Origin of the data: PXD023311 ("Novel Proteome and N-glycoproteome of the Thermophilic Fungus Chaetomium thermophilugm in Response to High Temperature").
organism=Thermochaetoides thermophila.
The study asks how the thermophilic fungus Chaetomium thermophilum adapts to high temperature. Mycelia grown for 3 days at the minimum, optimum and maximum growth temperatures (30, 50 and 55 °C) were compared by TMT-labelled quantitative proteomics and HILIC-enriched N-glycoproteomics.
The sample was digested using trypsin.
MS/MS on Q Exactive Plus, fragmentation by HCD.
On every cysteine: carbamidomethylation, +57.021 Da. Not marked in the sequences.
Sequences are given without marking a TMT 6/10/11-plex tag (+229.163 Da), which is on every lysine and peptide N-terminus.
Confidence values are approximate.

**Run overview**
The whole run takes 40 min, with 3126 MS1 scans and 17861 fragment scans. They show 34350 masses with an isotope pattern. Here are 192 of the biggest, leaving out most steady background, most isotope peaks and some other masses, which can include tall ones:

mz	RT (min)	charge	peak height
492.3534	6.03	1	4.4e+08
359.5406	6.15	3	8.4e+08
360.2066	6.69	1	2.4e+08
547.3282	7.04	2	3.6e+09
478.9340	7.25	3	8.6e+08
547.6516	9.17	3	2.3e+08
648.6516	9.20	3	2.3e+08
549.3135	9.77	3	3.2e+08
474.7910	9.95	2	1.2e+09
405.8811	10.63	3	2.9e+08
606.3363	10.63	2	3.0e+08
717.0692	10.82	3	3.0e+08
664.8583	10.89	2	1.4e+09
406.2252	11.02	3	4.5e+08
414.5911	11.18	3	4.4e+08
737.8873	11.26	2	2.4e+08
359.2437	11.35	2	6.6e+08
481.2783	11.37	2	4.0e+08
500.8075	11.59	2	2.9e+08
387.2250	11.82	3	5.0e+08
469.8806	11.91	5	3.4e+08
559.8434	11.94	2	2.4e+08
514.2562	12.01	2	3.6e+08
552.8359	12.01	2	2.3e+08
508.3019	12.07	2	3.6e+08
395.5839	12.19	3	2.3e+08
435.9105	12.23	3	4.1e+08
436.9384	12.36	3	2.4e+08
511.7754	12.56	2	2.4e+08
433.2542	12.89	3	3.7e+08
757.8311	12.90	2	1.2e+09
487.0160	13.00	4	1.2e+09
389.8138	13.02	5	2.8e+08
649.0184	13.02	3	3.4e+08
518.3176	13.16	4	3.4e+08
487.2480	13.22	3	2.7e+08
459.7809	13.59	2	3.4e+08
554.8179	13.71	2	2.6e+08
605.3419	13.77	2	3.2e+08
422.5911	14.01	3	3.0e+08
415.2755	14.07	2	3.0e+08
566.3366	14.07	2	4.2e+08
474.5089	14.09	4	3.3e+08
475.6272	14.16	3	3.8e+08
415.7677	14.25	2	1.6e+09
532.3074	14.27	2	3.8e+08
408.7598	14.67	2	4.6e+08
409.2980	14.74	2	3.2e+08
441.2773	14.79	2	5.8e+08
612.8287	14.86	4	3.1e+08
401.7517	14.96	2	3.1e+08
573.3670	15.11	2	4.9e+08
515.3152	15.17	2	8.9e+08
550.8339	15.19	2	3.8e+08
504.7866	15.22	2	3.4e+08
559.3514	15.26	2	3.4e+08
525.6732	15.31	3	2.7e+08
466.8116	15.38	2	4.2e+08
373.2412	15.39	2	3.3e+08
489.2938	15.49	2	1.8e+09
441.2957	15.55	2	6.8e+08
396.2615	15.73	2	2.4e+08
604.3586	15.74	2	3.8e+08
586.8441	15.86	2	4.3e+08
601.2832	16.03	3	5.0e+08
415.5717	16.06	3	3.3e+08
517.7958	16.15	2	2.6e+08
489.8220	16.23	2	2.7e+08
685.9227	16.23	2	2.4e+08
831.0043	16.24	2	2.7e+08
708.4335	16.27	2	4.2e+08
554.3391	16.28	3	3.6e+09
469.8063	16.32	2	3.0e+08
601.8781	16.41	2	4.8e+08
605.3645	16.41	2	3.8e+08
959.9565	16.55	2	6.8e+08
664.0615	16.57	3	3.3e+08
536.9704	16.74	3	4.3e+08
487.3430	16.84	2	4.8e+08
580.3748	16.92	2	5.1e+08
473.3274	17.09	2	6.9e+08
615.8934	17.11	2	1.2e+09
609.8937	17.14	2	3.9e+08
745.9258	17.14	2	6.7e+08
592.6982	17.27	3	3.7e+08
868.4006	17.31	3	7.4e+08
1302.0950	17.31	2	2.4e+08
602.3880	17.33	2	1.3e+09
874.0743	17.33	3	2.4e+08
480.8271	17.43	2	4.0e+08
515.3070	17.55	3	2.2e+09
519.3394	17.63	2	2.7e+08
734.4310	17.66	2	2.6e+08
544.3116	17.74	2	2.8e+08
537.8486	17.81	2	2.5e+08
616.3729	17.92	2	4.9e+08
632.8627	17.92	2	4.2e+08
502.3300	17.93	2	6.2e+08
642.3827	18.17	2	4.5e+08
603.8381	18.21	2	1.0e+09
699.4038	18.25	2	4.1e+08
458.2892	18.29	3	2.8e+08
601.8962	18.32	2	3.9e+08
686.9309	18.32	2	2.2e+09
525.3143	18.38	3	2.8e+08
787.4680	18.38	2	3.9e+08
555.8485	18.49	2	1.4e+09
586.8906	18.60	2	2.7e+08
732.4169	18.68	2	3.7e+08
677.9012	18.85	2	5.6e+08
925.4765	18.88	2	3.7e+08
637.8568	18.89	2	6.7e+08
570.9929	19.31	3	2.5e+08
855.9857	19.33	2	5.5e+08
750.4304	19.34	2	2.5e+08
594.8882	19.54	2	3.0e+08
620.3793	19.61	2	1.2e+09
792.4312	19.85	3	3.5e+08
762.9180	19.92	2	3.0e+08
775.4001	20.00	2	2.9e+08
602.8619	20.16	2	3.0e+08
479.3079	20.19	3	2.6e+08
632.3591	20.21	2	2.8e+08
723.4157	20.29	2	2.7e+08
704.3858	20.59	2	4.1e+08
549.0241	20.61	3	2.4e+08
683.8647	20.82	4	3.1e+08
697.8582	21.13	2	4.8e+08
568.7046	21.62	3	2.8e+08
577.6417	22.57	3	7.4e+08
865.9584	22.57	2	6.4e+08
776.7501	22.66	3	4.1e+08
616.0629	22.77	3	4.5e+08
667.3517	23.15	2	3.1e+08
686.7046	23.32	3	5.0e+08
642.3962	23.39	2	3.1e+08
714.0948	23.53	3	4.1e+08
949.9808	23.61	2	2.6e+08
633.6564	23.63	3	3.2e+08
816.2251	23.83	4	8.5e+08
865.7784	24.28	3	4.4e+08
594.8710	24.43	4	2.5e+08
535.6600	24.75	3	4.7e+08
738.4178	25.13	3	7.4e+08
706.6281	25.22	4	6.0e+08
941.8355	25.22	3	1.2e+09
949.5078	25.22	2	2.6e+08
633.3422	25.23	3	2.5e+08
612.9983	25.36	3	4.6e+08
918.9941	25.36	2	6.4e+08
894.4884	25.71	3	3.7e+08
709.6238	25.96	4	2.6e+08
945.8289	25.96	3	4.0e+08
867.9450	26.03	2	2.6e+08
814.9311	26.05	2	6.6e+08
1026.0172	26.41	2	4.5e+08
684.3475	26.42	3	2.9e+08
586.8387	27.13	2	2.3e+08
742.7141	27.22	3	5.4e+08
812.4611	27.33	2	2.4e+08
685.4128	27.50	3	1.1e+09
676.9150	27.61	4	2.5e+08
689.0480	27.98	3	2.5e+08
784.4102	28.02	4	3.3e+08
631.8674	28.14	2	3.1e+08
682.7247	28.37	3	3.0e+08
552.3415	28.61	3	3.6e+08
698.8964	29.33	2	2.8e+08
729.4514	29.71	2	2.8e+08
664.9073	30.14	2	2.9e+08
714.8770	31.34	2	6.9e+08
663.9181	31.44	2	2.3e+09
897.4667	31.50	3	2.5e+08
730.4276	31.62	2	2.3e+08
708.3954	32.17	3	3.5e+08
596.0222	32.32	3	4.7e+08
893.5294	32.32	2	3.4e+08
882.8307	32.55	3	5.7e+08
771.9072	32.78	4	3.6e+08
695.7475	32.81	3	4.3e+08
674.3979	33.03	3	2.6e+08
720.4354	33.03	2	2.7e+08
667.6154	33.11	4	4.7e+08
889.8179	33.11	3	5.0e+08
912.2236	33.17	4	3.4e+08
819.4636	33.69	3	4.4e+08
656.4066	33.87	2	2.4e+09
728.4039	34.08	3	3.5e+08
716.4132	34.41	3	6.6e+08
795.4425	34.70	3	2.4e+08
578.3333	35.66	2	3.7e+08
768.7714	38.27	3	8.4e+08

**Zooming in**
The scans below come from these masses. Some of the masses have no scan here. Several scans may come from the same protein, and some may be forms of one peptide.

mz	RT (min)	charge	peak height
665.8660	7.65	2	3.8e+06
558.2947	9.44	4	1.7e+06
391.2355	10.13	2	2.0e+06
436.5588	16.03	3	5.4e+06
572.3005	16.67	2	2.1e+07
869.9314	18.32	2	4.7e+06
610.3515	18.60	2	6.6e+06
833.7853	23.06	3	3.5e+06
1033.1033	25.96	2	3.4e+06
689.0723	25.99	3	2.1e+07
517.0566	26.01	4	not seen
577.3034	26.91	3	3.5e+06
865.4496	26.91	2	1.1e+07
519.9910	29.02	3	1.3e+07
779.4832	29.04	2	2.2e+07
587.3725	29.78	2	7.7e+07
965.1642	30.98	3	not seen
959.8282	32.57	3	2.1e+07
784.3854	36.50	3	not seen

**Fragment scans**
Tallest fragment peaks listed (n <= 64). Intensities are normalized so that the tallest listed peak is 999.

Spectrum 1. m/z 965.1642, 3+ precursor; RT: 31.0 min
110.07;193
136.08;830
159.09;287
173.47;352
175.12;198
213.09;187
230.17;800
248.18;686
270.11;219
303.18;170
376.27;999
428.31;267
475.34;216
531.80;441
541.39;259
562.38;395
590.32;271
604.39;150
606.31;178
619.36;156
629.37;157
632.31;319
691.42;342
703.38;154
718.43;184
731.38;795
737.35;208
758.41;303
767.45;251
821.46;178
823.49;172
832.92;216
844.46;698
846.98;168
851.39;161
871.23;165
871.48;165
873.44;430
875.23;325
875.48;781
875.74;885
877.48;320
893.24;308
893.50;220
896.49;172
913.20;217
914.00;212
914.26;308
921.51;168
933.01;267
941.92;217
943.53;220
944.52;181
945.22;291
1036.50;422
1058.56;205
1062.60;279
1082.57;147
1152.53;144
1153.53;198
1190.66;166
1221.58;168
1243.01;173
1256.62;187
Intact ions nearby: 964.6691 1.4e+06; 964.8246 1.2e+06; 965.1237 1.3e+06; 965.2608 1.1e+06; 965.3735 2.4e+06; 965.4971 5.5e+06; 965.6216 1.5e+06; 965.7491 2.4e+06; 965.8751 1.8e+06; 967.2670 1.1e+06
Peak labels: 376.27 [y1] | 604.39 [y3] | 767.45 [y4] | 896.49 [y5] | 1082.57 [y6] | 1062.60 [b5] | 531.80 [b5^2+] | 832.92 [b10^2+] | 136.08 [Imm-Y] | 159.09 [Imm-W] | 230.17 [cleaved tag]
Top candidate: KLCSDPTQM(+15.99)EFWEYLDK
How sure: very likely, 90%
Protein: Globin-sensor domain-containing protein (CTHT_0003760, G0RZQ1, Chaetomium thermophilum)

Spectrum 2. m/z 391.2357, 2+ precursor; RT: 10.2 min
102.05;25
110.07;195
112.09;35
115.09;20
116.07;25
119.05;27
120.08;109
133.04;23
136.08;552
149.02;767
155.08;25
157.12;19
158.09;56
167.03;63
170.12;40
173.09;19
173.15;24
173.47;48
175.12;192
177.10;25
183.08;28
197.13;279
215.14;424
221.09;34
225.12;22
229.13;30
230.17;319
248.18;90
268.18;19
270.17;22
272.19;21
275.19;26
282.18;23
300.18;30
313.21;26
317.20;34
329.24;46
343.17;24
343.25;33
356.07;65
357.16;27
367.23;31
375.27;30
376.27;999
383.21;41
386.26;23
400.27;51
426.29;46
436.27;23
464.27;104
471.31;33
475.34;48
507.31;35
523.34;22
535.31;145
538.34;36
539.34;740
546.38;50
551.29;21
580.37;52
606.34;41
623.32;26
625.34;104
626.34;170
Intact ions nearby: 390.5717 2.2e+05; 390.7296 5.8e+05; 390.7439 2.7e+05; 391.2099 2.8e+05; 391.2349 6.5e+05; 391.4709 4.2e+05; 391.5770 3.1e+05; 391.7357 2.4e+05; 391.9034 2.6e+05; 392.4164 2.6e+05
Peak labels: none
Top candidate: no peptide assigned

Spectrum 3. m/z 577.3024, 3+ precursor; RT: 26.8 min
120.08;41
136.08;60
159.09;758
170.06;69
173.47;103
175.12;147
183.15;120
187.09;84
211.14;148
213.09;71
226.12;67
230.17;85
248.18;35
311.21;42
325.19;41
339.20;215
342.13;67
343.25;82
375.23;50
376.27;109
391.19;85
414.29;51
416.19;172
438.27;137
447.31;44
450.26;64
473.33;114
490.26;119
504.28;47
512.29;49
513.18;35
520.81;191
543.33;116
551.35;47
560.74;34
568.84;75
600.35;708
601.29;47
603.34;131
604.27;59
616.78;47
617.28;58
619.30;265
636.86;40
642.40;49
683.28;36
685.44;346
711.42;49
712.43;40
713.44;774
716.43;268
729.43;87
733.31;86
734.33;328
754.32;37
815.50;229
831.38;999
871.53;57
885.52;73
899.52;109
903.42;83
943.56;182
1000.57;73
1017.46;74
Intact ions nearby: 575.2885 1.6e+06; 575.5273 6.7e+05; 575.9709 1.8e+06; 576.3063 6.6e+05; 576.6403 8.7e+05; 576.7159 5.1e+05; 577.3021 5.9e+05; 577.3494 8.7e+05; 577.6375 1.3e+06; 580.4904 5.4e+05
Peak labels: 175.12 [y1] | 391.19 [y3] | 490.26 [y4] | 619.30 [y5] | 734.33 [y6] | 831.38 [y7] | 416.19 [y7^2+] | 1017.46 [y8] | 343.25 [b1] | 414.29 [b2] | 543.33 [b3] | 600.35 [b4] | 713.44 [b5] | 899.52 [b6] | 601.29 [y5-H2O] | 685.44 [a5] | 871.53 [a6] | 213.09 [PD internal] | 342.13 [PDE internal] | 159.09 [Imm-W] | 230.17 [cleaved tag]
Top candidate: IAEGIWPDEVSER
How sure: near certain, 99%
Protein: Dolichyl-diphosphooligosaccharide--protein glycosyltransferase subunit STT3 (CTHT_0009650, G0S0D7, Chaetomium thermophilum)

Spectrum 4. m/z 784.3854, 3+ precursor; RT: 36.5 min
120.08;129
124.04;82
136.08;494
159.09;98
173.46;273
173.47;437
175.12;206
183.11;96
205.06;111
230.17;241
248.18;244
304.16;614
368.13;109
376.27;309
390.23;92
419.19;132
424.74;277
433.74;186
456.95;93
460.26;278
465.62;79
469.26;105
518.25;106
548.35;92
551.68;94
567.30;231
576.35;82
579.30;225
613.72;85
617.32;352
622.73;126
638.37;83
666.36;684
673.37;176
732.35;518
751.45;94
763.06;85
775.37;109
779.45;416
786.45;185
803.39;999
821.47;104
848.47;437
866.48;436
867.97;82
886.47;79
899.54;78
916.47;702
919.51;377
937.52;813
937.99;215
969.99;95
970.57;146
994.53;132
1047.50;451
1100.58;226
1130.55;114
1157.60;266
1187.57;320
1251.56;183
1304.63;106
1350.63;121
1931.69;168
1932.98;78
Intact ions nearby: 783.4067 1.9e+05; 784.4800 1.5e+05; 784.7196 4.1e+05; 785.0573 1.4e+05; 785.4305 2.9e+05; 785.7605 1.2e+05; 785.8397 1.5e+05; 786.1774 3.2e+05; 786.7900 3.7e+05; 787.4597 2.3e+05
Peak labels: 175.12 [y1] | 304.16 [y2] | 419.19 [y3] | 518.25 [y4] | 617.32 [y5] | 732.35 [y6] | 803.39 [y7] | 916.47 [y8] | 1047.50 [y9] | 1251.56 [y11] | 567.30 [b3] | 666.36 [b4] | 779.45 [b5] | 866.48 [b6] | 937.52 [b7] | 1100.58 [b8] | 1157.60 [b9] | 1304.63 [b10] | 1932.98 [b16] | 1130.55 [y10-CH4SO] | 1187.57 [y11-CH4SO] | 1350.63 [y12-CH4SO] | 848.47 [b6-H2O] | 919.51 [b7-H2O] | 638.37 [a4] | 751.45 [a5] | 205.06 [GM(+15.99) internal] | 368.13 [YGM(+15.99) internal] | 136.08 [Imm-Y] | 230.17 [cleaved tag]
Top candidate: YSSVLSAYGM(+15.99)MLADVVDER
How sure: near certain, 98%
Protein: Putative oxysterol binding protein (CTHT_0051110, G0SDA8, Chaetomium thermophilum)

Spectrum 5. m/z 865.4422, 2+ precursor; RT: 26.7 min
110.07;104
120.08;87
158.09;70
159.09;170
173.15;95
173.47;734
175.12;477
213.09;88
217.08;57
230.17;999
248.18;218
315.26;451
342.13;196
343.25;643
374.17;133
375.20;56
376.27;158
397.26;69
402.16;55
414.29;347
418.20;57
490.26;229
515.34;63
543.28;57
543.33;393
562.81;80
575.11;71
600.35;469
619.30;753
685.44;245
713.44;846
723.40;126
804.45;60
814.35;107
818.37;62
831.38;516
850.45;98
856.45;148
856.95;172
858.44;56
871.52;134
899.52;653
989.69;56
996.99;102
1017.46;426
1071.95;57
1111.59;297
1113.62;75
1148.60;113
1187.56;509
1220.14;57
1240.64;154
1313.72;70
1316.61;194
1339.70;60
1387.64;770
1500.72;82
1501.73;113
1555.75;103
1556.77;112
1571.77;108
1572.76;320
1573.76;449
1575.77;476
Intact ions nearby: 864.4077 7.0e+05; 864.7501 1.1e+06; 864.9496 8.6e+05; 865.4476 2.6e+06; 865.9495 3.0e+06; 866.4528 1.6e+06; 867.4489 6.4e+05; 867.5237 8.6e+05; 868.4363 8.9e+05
The same neutral mass as scan 3, in a different charge state and at about the same time. Recurring here: scan 3's b4, b5, b6, y1, y4, y5, y7 and y8.
Peak labels: 175.12 [y1] | 490.26 [y4] | 619.30 [y5] | 831.38 [y7] | 1017.46 [y8] | 1187.56 [y10] | 1316.61 [y11] | 1387.64 [y12] | 343.25 [b1] | 414.29 [b2] | 543.33 [b3] | 600.35 [b4] | 713.44 [b5] | 899.52 [b6] | 1111.59 [b8] | 1240.64 [b9] | 1339.70 [b10] | 158.09 [y1-NH3] | 374.17 [y3-NH3] | 814.35 [y7-NH3] | 315.26 [a1] | 515.34 [a3] | 685.44 [a5] | 871.52 [a6] | 856.45 [parent-H2O^2+] | 213.09 [PD internal] | 217.08 [SE internal] | 342.13 [PDE internal] | 159.09 [Imm-W] | 230.17 [cleaved tag] | 856.95 [parent-H2O^2+ isotope]
Top candidate: IAEGIWPDEVSER
How sure: very likely, 90%
Protein: Dolichyl-diphosphooligosaccharide--protein glycosyltransferase subunit STT3 (CTHT_0009650, G0S0D7, Chaetomium thermophilum)

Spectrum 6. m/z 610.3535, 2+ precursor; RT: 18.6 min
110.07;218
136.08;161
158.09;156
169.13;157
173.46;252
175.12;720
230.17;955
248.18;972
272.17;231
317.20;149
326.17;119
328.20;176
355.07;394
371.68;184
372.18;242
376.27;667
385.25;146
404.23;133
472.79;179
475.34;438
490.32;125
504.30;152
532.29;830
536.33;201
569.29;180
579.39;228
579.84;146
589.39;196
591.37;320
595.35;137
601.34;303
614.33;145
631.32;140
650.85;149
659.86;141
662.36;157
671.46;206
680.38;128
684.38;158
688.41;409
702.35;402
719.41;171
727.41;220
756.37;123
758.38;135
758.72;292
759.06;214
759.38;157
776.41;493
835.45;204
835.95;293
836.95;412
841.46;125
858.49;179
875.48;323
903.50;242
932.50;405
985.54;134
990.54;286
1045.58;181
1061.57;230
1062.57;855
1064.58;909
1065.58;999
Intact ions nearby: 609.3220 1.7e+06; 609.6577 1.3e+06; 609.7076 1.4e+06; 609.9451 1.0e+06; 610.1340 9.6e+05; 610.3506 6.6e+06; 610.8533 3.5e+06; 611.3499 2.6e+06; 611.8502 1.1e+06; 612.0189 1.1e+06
Peak labels: 175.12 [y1] | 591.37 [y5] | 688.41 [y6] | 903.50 [y8] | 317.20 [b1] | 404.23 [b2] | 532.29 [b3] | 776.41 [b5] | 875.48 [b6] | 932.50 [b7] | 1045.58 [b8] | 158.09 [y1-NH3] | 328.20 [y3-NH3] | 759.38 [b5-NH3] | 504.30 [a3] | 601.34 [parent-H2O^2+] | 230.17 [cleaved tag]
Top candidate: SSQPFVGLR
How sure: near certain, 99%
Protein: Myotubularin phosphatase domain-containing protein (CTHT_0026370, G0S6I8, Chaetomium thermophilum)

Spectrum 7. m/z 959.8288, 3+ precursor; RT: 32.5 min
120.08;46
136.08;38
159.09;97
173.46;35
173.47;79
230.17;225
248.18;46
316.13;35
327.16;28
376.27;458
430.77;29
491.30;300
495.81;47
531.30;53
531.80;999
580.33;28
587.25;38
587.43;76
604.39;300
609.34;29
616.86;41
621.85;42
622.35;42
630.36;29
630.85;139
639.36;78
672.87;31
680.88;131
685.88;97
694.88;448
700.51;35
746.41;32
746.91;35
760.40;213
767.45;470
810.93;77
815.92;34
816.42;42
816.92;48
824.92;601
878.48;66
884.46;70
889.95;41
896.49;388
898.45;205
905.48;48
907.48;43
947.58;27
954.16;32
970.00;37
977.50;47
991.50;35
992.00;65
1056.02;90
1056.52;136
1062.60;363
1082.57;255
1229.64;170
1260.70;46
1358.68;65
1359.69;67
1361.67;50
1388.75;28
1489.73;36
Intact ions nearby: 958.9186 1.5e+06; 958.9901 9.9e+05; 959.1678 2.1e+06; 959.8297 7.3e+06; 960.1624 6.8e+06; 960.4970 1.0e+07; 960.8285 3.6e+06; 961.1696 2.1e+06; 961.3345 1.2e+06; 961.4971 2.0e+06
Against scan 1, this peptide measures about 16.01 Da lighter. Shared peaks include that scan's b5, b5^2+, y1, y3, y4, y5 and y6. Moved by the same mass, divided by the ion's charge: scan 1's b10^2+ to 824.92.
Peak labels: 376.27 [y1] | 491.30 [y2] | 604.39 [y3] | 767.45 [y4] | 896.49 [y5] | 1082.57 [y6] | 1229.64 [y7] | 1358.68 [y8] | 1489.73 [y9] | 587.43 [b1] | 700.51 [b2] | 430.77 [b3^2+] | 947.58 [b4] | 1062.60 [b5] | 531.80 [b5^2+] | 580.33 [b6^2+] | 1260.70 [b7] | 630.85 [b7^2+] | 1388.75 [b8] | 694.88 [b8^2+] | 760.40 [b9^2+] | 824.92 [b10^2+] | 898.45 [b11^2+] | 991.50 [b12^2+] | 1056.02 [b13^2+] | 878.48 [y5-H2O] | 621.85 [b7-H2O^2+] | 685.88 [b8-H2O^2+] | 815.92 [b10-H2O^2+] | 816.42 [b10-NH3^2+] | 889.95 [b11-NH3^2+] | 954.16 [parent-NH3^3+] | 316.13 [WE internal] | 327.16 [PTQ internal] | 587.25 [PTQME internal] | 120.08 [Imm-F] | 136.08 [Imm-Y] | 159.09 [Imm-W] | 230.17 [cleaved tag] | 622.35 [b7-H2O^2+ isotope] | 816.92 [b10-NH3^2+ isotope] | 992.00 [b12^2+ isotope] | 1056.52 [b13^2+ isotope] | 1359.69 [y8 isotope]
Top candidate: KLCSDPTQMEFWEYLDK
How sure: near certain, 99%
Protein: Globin-sensor domain-containing protein (CTHT_0003760, G0RZQ1, Chaetomium thermophilum)

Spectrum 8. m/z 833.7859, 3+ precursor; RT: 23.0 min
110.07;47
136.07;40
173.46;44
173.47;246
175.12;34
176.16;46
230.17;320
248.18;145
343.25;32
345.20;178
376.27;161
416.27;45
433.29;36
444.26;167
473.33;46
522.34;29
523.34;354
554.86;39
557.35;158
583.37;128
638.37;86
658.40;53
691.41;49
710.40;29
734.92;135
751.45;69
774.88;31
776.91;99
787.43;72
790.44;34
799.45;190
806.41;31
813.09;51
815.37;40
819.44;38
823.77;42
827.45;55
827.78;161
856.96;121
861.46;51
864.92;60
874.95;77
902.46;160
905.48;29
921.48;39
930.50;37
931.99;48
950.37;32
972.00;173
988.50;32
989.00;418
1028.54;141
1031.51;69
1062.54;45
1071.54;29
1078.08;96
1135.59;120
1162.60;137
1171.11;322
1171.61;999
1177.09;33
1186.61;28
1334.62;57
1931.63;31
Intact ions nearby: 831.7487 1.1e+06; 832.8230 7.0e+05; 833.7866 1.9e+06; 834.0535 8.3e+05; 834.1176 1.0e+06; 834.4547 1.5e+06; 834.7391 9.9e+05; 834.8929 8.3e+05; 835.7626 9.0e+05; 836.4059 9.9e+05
Peak labels: 376.27 [y1] | 523.34 [y2] | 638.37 [y3] | 751.45 [y4] | 554.86 [y5^2+] | 583.37 [y6^2+] | 691.41 [y8^2+] | 734.92 [y9^2+] | 799.45 [y10^2+] | 856.96 [y11^2+] | 921.48 [y12^2+] | 972.00 [y13^2+] | 1028.54 [y14^2+] | 1078.08 [y15^2+] | 345.20 [b1] | 444.26 [b2] | 557.35 [b3] | 658.40 [b4] | 787.43 [b5] | 902.46 [b6] | 1031.51 [b7] | 1334.62 [b10] | 874.95 [b12^2+] | 989.00 [b14^2+] | 1062.54 [b15^2+] | 790.44 [y10-H2O^2+] | 416.27 [a2] | 827.78 [parent-H2O^3+] | 230.17 [cleaved tag]
Top candidate: DVITEDESSEGKLDFK
How sure: near certain, 99%
Protein: Major facilitator superfamily (MFS) profile domain-containing protein (CTHT_0042430, G0SAI7, Chaetomium thermophilum)

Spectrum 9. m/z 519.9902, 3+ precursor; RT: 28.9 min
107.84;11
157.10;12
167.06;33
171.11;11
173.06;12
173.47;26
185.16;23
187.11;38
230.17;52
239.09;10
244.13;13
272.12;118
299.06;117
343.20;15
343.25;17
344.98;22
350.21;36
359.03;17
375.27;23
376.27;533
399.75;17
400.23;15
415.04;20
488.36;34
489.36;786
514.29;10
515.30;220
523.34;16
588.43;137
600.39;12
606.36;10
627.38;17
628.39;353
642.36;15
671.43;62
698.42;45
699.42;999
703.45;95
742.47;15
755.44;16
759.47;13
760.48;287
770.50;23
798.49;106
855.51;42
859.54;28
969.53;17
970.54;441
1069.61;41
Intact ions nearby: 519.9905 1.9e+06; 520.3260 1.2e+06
Peak labels: 376.27 [y1] | 489.36 [y2] | 588.43 [y3] | 703.45 [y4] | 760.48 [y5] | 859.54 [y6] | 343.25 [b1] | 515.30 [b3] | 628.39 [b4] | 699.42 [b5] | 798.49 [b6] | 855.51 [b7] | 970.54 [b8] | 1069.61 [b9] | 742.47 [y5-H2O] | 600.39 [a4] | 671.43 [a5] | 770.50 [a6] | 157.10 [VG internal] | 171.11 [AV internal] | 173.06 [GD internal] | 272.12 [VGD internal] | 230.17 [cleaved tag]
Top candidate: LGDLAVGDVIK
How sure: near certain, 99%
Protein: Putative oxysterol binding protein (CTHT_0051110, G0SDA8, Chaetomium thermophilum)

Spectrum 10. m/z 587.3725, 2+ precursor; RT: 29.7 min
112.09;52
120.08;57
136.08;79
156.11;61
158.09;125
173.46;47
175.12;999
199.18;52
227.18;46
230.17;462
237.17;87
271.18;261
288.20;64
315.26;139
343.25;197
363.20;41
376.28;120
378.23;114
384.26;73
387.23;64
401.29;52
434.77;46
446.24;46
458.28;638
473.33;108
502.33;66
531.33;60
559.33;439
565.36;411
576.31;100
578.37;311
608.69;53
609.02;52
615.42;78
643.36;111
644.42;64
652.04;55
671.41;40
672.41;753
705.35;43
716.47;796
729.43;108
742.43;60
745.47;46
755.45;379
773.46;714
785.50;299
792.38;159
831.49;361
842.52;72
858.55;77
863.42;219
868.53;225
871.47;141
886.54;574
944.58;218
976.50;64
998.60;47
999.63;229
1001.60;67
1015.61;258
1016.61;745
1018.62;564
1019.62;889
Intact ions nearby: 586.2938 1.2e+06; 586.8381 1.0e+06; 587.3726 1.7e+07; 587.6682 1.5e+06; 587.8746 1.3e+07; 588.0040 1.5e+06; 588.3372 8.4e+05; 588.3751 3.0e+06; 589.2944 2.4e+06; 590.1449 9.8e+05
Peak labels: 175.12 [y1] | 288.20 [y2] | 401.29 [y3] | 502.33 [y4] | 615.42 [y5] | 716.47 [y6] | 831.49 [y7] | 343.25 [b1] | 458.28 [b2] | 559.33 [b3] | 672.41 [b4] | 773.46 [b5] | 886.54 [b6] | 999.63 [b7] | 158.09 [y1-NH3] | 271.18 [y2-NH3] | 384.26 [y3-NH3] | 755.45 [b5-H2O] | 868.53 [b6-H2O] | 315.26 [a1] | 531.33 [a3] | 644.42 [a4] | 745.47 [a5] | 858.55 [a6] | 578.37 [parent-H2O^2+] | 199.18 [LL-CO internal] | 227.18 [LL internal] | 112.09 [Imm-R-NH3] | 230.17 [cleaved tag]
Top candidate: LDTLTLLR
How sure: near certain, 99%
Protein: CRAL-TRIO domain-containing protein (CTHT_0016350, G0S286, Chaetomium thermophilum)
Probably mixed in: ESIILIASENVTSR (3+, m/z 587.67): 363.20 [y3] | 446.24 [b2] | 576.31 [y5] | 705.35 [y6] | 785.50 [b5] | 792.38 [y7] | 863.42 [y8] | 976.50 [y9]

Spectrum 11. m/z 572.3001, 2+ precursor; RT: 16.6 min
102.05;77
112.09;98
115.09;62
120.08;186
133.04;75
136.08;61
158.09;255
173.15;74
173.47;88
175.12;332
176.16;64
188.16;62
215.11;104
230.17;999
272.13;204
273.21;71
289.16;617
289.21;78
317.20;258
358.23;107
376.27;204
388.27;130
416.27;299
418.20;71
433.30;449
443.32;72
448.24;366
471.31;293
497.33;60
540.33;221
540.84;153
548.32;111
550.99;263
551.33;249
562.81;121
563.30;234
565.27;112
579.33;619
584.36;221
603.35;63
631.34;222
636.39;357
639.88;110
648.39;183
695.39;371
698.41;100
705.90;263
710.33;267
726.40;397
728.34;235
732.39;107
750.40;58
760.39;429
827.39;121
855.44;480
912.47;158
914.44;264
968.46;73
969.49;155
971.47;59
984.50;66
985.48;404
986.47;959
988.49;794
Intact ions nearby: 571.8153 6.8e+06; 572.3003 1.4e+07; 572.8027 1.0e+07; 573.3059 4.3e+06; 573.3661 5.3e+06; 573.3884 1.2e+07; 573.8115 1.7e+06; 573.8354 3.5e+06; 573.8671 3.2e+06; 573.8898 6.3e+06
Peak labels: 175.12 [y1] | 289.16 [y3] | 418.20 [y4] | 565.27 [y5] | 728.34 [y6] | 317.20 [b1] | 416.27 [b2] | 579.33 [b3] | 726.40 [b4] | 855.44 [b5] | 912.47 [b6] | 969.49 [b7] | 158.09 [y1-NH3] | 215.11 [y2-NH3] | 272.13 [y3-NH3] | 289.21 [a1] | 388.27 [a2] | 551.33 [a3] | 698.41 [a4] | 563.30 [parent-H2O^2+] | 102.05 [Imm-E] | 112.09 [Imm-R-NH3] | 120.08 [Imm-F] | 136.08 [Imm-Y] | 230.17 [cleaved tag]
Top candidate: SVYFEGGR
How sure: near certain, 99%
Protein: Putative oxysterol binding protein (CTHT_0051110, G0SDA8, Chaetomium thermophilum)

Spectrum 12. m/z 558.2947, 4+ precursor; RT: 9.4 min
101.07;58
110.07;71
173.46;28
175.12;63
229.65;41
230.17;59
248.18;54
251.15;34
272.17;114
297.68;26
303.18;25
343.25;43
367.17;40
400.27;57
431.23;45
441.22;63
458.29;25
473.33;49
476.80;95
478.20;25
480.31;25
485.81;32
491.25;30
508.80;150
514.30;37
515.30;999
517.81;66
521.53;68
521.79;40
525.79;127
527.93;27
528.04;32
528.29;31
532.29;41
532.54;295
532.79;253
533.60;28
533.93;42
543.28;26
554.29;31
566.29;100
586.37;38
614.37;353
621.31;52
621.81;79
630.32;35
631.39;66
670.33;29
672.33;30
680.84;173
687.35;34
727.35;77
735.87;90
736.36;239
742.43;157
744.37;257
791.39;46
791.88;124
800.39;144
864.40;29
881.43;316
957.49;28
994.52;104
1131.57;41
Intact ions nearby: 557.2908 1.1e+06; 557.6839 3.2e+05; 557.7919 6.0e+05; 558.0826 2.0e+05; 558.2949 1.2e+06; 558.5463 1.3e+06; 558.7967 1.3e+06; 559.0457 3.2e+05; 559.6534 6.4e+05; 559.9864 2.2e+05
Peak labels: 175.12 [y1] | 303.18 [y2] | 431.23 [y3] | 687.35 [y5] | 744.37 [y6] | 881.43 [y7] | 441.22 [y7^2+] | 994.52 [y8] | 1131.57 [y9] | 566.29 [y9^2+] | 630.32 [y10^2+] | 680.84 [y11^2+] | 343.25 [b1] | 400.27 [b2] | 515.30 [b3] | 614.37 [b4] | 742.43 [b5] | 727.35 [y6-NH3] | 864.40 [y7-NH3] | 621.81 [y10-NH3^2+] | 672.33 [y11-NH3^2+] | 735.87 [y12-H2O^2+] | 736.36 [y12-NH3^2+] | 800.39 [y13-NH3^2+] | 586.37 [a4] | 251.15 [HL internal] | 367.17 [TQH internal] | 101.07 [Imm-Q] | 110.07 [Imm-H] | 230.17 [cleaved tag]
Top candidate: LGDVQQTQHLHGQQQQR
How sure: near certain, 99%
Protein: Putative phosphatidylinositol 4,5-bisphosphate protein (CTHT_0048290, G0SAZ0, Chaetomium thermophilum)

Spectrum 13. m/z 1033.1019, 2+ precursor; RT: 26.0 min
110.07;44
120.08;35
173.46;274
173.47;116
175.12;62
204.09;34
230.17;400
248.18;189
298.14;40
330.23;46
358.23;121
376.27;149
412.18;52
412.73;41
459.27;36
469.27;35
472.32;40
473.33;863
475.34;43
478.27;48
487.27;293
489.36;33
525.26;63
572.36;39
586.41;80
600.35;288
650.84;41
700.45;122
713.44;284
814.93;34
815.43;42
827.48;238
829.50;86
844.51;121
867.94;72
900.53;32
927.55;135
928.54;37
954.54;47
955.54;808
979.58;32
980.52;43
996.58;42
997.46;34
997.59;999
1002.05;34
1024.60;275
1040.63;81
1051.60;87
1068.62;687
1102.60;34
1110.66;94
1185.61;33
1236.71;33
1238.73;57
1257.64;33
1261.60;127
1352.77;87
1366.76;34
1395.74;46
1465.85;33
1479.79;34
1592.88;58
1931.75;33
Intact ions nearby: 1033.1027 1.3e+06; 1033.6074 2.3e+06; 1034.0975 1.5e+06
Peak labels: 376.27 [y1] | 473.33 [y2] | 586.41 [y3] | 700.45 [y4] | 829.50 [y5] | 900.53 [y6] | 997.59 [y7] | 1110.66 [y8] | 1238.73 [y9] | 1352.77 [y10] | 1465.85 [y11] | 358.23 [b1] | 487.27 [b2] | 600.35 [b3] | 713.44 [b4] | 827.48 [b5] | 955.54 [b6] | 1068.62 [b7] | 1236.71 [b9] | 1479.79 [b11] | 1592.88 [b12] | 979.58 [y7-H2O] | 1051.60 [b7-NH3] | 330.23 [a1] | 459.27 [a2] | 572.36 [a3] | 927.55 [a6] | 1040.63 [a7] | 1024.60 [parent-NH3^2+] | 298.14 [PAE internal] | 412.18 [PAEN internal] | 525.26 [PAENL internal] | 230.17 [cleaved tag]
Top candidate: QELLNQIPAENLPK
How sure: near certain, 99%
Protein: CRAL-TRIO domain-containing protein (CTHT_0016350, G0S286, Chaetomium thermophilum)

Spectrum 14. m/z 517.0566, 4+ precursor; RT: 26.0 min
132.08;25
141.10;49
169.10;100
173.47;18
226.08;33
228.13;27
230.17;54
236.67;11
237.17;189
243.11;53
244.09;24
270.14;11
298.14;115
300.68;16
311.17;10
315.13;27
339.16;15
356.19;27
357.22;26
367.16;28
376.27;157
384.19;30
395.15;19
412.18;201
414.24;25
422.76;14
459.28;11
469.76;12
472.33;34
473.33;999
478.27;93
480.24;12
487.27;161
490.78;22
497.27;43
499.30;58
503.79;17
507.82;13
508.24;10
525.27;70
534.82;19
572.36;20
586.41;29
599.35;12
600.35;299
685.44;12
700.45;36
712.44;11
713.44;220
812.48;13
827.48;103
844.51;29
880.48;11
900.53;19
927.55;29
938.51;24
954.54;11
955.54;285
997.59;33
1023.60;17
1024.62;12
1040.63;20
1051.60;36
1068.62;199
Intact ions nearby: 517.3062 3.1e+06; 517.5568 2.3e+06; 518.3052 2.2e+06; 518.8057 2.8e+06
The same neutral mass as scan 13, at another charge and at about the same time. The peaks in common include that scan's b6, b7, y1, y2, y3, y4, y6 and y7.
Peak labels: 376.27 [y1] | 473.33 [y2] | 237.17 [y2^2+] | 586.41 [y3] | 700.45 [y4] | 900.53 [y6] | 997.59 [y7] | 499.30 [y7^2+] | 487.27 [b2] | 600.35 [b3] | 713.44 [b4] | 827.48 [b5] | 955.54 [b6] | 1068.62 [b7] | 812.48 [y5-NH3] | 490.78 [y7-NH3^2+] | 938.51 [b6-NH3] | 1051.60 [b7-NH3] | 459.28 [a2] | 572.36 [a3] | 685.44 [a4] | 927.55 [a6] | 1040.63 [a7] | 141.10 [PA-CO internal] | 169.10 [PA internal] | 226.08 [EN-H2O internal] | 228.13 [LN internal] | 243.11 [NQ internal] | 244.09 [EN internal] | 298.14 [PAE internal] | 315.13 [AEN internal] | 356.19 [LNQ internal] | 412.18 [PAEN internal] | 525.27 [PAENL internal] | 230.17 [cleaved tag]
Top candidate: QELLNQIPAENLPK
How sure: near certain, 99%
Protein: CRAL-TRIO domain-containing protein (CTHT_0016350, G0S286, Chaetomium thermophilum)

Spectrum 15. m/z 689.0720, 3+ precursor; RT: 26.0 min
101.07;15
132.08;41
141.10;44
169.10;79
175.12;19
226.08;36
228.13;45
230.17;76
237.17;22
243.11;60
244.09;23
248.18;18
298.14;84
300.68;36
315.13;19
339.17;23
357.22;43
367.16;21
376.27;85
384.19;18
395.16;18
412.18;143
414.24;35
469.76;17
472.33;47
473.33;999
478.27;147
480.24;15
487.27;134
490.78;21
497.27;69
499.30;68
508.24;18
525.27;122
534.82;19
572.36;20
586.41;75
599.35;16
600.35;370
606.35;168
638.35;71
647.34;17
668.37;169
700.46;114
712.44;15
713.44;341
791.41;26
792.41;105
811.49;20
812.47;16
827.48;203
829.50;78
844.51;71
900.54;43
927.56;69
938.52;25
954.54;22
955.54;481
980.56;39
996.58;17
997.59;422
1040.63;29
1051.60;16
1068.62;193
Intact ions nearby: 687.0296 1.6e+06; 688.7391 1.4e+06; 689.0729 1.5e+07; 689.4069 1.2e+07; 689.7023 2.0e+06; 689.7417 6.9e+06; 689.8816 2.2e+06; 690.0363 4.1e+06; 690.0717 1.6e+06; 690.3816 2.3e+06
Same neutral mass as scan 14, in a different charge state and at about the same time. Shared peaks include scan 14's y1, y2, y2^2+, y3, y4, y6, y7 and y7^2+.
Peak labels: 376.27 [y1] | 473.33 [y2] | 237.17 [y2^2+] | 586.41 [y3] | 700.46 [y4] | 829.50 [y5] | 900.54 [y6] | 997.59 [y7] | 499.30 [y7^2+] | 487.27 [b2] | 600.35 [b3] | 713.44 [b4] | 827.48 [b5] | 955.54 [b6] | 1068.62 [b7] | 811.49 [y5-H2O] | 812.47 [y5-NH3] | 980.56 [y7-NH3] | 490.78 [y7-NH3^2+] | 938.52 [b6-NH3] | 1051.60 [b7-NH3] | 572.36 [a3] | 1040.63 [a7] | 141.10 [PA-CO internal] | 169.10 [PA internal] | 226.08 [EN-H2O internal] | 228.13 [LN internal] | 243.11 [NQ internal] | 244.09 [EN internal] | 298.14 [PAE internal] | 315.13 [AEN internal] | 412.18 [PAEN internal] | 525.27 [PAENL internal] | 101.07 [Imm-Q] | 230.17 [cleaved tag]
Top candidate: QELLNQIPAENLPK
How sure: near certain, 99%
Protein: CRAL-TRIO domain-containing protein (CTHT_0016350, G0S286, Chaetomium thermophilum)

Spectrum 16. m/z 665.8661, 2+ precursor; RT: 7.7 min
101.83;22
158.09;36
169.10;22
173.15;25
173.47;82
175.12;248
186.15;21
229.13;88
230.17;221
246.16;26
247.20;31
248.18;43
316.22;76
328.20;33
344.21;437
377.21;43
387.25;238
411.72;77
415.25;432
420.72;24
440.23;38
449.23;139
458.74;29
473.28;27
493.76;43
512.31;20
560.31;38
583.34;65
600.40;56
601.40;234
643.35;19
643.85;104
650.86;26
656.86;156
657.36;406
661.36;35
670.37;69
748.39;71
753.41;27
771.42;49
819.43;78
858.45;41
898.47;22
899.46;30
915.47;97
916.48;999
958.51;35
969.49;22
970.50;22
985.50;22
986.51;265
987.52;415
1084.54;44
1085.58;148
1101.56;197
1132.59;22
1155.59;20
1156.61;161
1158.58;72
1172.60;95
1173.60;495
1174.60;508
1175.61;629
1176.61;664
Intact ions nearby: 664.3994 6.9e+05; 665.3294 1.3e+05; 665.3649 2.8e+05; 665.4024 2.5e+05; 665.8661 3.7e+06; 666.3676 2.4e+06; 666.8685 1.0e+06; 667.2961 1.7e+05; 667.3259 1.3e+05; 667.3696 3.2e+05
Peak labels: 175.12 [y1] | 246.16 [y2] | 473.28 [y5] | 560.31 [y6] | 661.36 [y7] | 748.39 [y8] | 819.43 [y9] | 916.48 [y10] | 458.74 [y10^2+] | 987.52 [y11] | 344.21 [b1] | 415.25 [b2] | 512.31 [b3] | 583.34 [b4] | 670.37 [b5] | 771.42 [b6] | 858.45 [b7] | 915.47 [b8] | 986.51 [b9] | 1085.58 [b10] | 1156.61 [b11] | 158.09 [y1-NH3] | 229.13 [y2-NH3] | 328.20 [y3-NH3] | 643.35 [y7-H2O] | 898.47 [y10-H2O] | 899.46 [y10-NH3] | 970.50 [y11-NH3] | 753.41 [b6-H2O] | 316.22 [a1] | 387.25 [a2] | 958.51 [a9] | 656.86 [parent-H2O^2+] | 657.36 [parent-NH3^2+] | 169.10 [AP internal] | 230.17 [cleaved tag]
Top candidate: NAPASTSGAVAR
How sure: near certain, 99%
Protein: non-specific serine/threonine protein kinase (CTHT_0070950, G0SFI5, Chaetomium thermophilum)

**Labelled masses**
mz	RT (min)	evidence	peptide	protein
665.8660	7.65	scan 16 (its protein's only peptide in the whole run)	NAPASTSGAVAR	non-specific serine/threonine protein kinase (G0SFI5) (rests on one peptide)
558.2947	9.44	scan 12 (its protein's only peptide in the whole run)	LGDVQQTQHLHGQQQQR	Putative phosphatidylinositol 4,5-bisphosphate protein (G0SAZ0) (rests on one peptide)
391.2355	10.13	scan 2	unknown	-
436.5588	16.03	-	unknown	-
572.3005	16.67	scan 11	SVYFEGGR	Putative oxysterol binding protein (G0SDA8)
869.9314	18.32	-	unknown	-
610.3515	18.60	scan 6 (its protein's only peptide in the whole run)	SSQPFVGLR	Myotubularin phosphatase domain-containing protein (G0S6I8) (rests on one peptide)
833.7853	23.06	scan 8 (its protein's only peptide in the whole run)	DVITEDESSEGKLDFK	Major facilitator superfamily (MFS) profile domain-containing protein (G0SAI7) (rests on one peptide)
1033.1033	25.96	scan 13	QELLNQIPAENLPK	CRAL-TRIO domain-containing protein (G0S286)
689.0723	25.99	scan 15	QELLNQIPAENLPK	CRAL-TRIO domain-containing protein (G0S286)
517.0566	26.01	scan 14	QELLNQIPAENLPK	CRAL-TRIO domain-containing protein (G0S286)
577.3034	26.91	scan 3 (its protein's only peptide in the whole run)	IAEGIWPDEVSER	Dolichyl-diphosphooligosaccharide--protein glycosyltransferase subunit STT3 (G0S0D7) (rests on one peptide)
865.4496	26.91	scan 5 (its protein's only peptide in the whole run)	IAEGIWPDEVSER	Dolichyl-diphosphooligosaccharide--protein glycosyltransferase subunit STT3 (G0S0D7) (rests on one peptide)
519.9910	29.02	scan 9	LGDLAVGDVIK	Putative oxysterol binding protein (G0SDA8)
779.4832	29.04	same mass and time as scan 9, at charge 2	LGDLAVGDVIK	Putative oxysterol binding protein (G0SDA8)
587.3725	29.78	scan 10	LDTLTLLR	CRAL-TRIO domain-containing protein (G0S286)
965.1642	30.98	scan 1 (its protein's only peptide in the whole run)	KLCSDPTQM(+15.99)EFWEYLDK	Globin-sensor domain-containing protein (G0RZQ1) (rests on one peptide)
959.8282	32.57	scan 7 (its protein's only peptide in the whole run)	KLCSDPTQMEFWEYLDK	Globin-sensor domain-containing protein (G0RZQ1) (rests on one peptide)
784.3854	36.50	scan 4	YSSVLSAYGM(+15.99)MLADVVDER	Putative oxysterol binding protein (G0SDA8)

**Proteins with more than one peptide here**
- Scans 4, 9 and 11: 3 peptides of Putative oxysterol binding protein (CTHT_0051110, G0SDA8, Chaetomium thermophilum). These scans cover residues 1573-1591, 1732-1739 and 1747-1757 of its 2394 residues.
- Scans 10, 13, 14 and 15: 2 peptides of CRAL-TRIO domain-containing protein (CTHT_0016350, G0S286, Chaetomium thermophilum). These scans cover residues 59-66 and 255-268 of its 341 residues.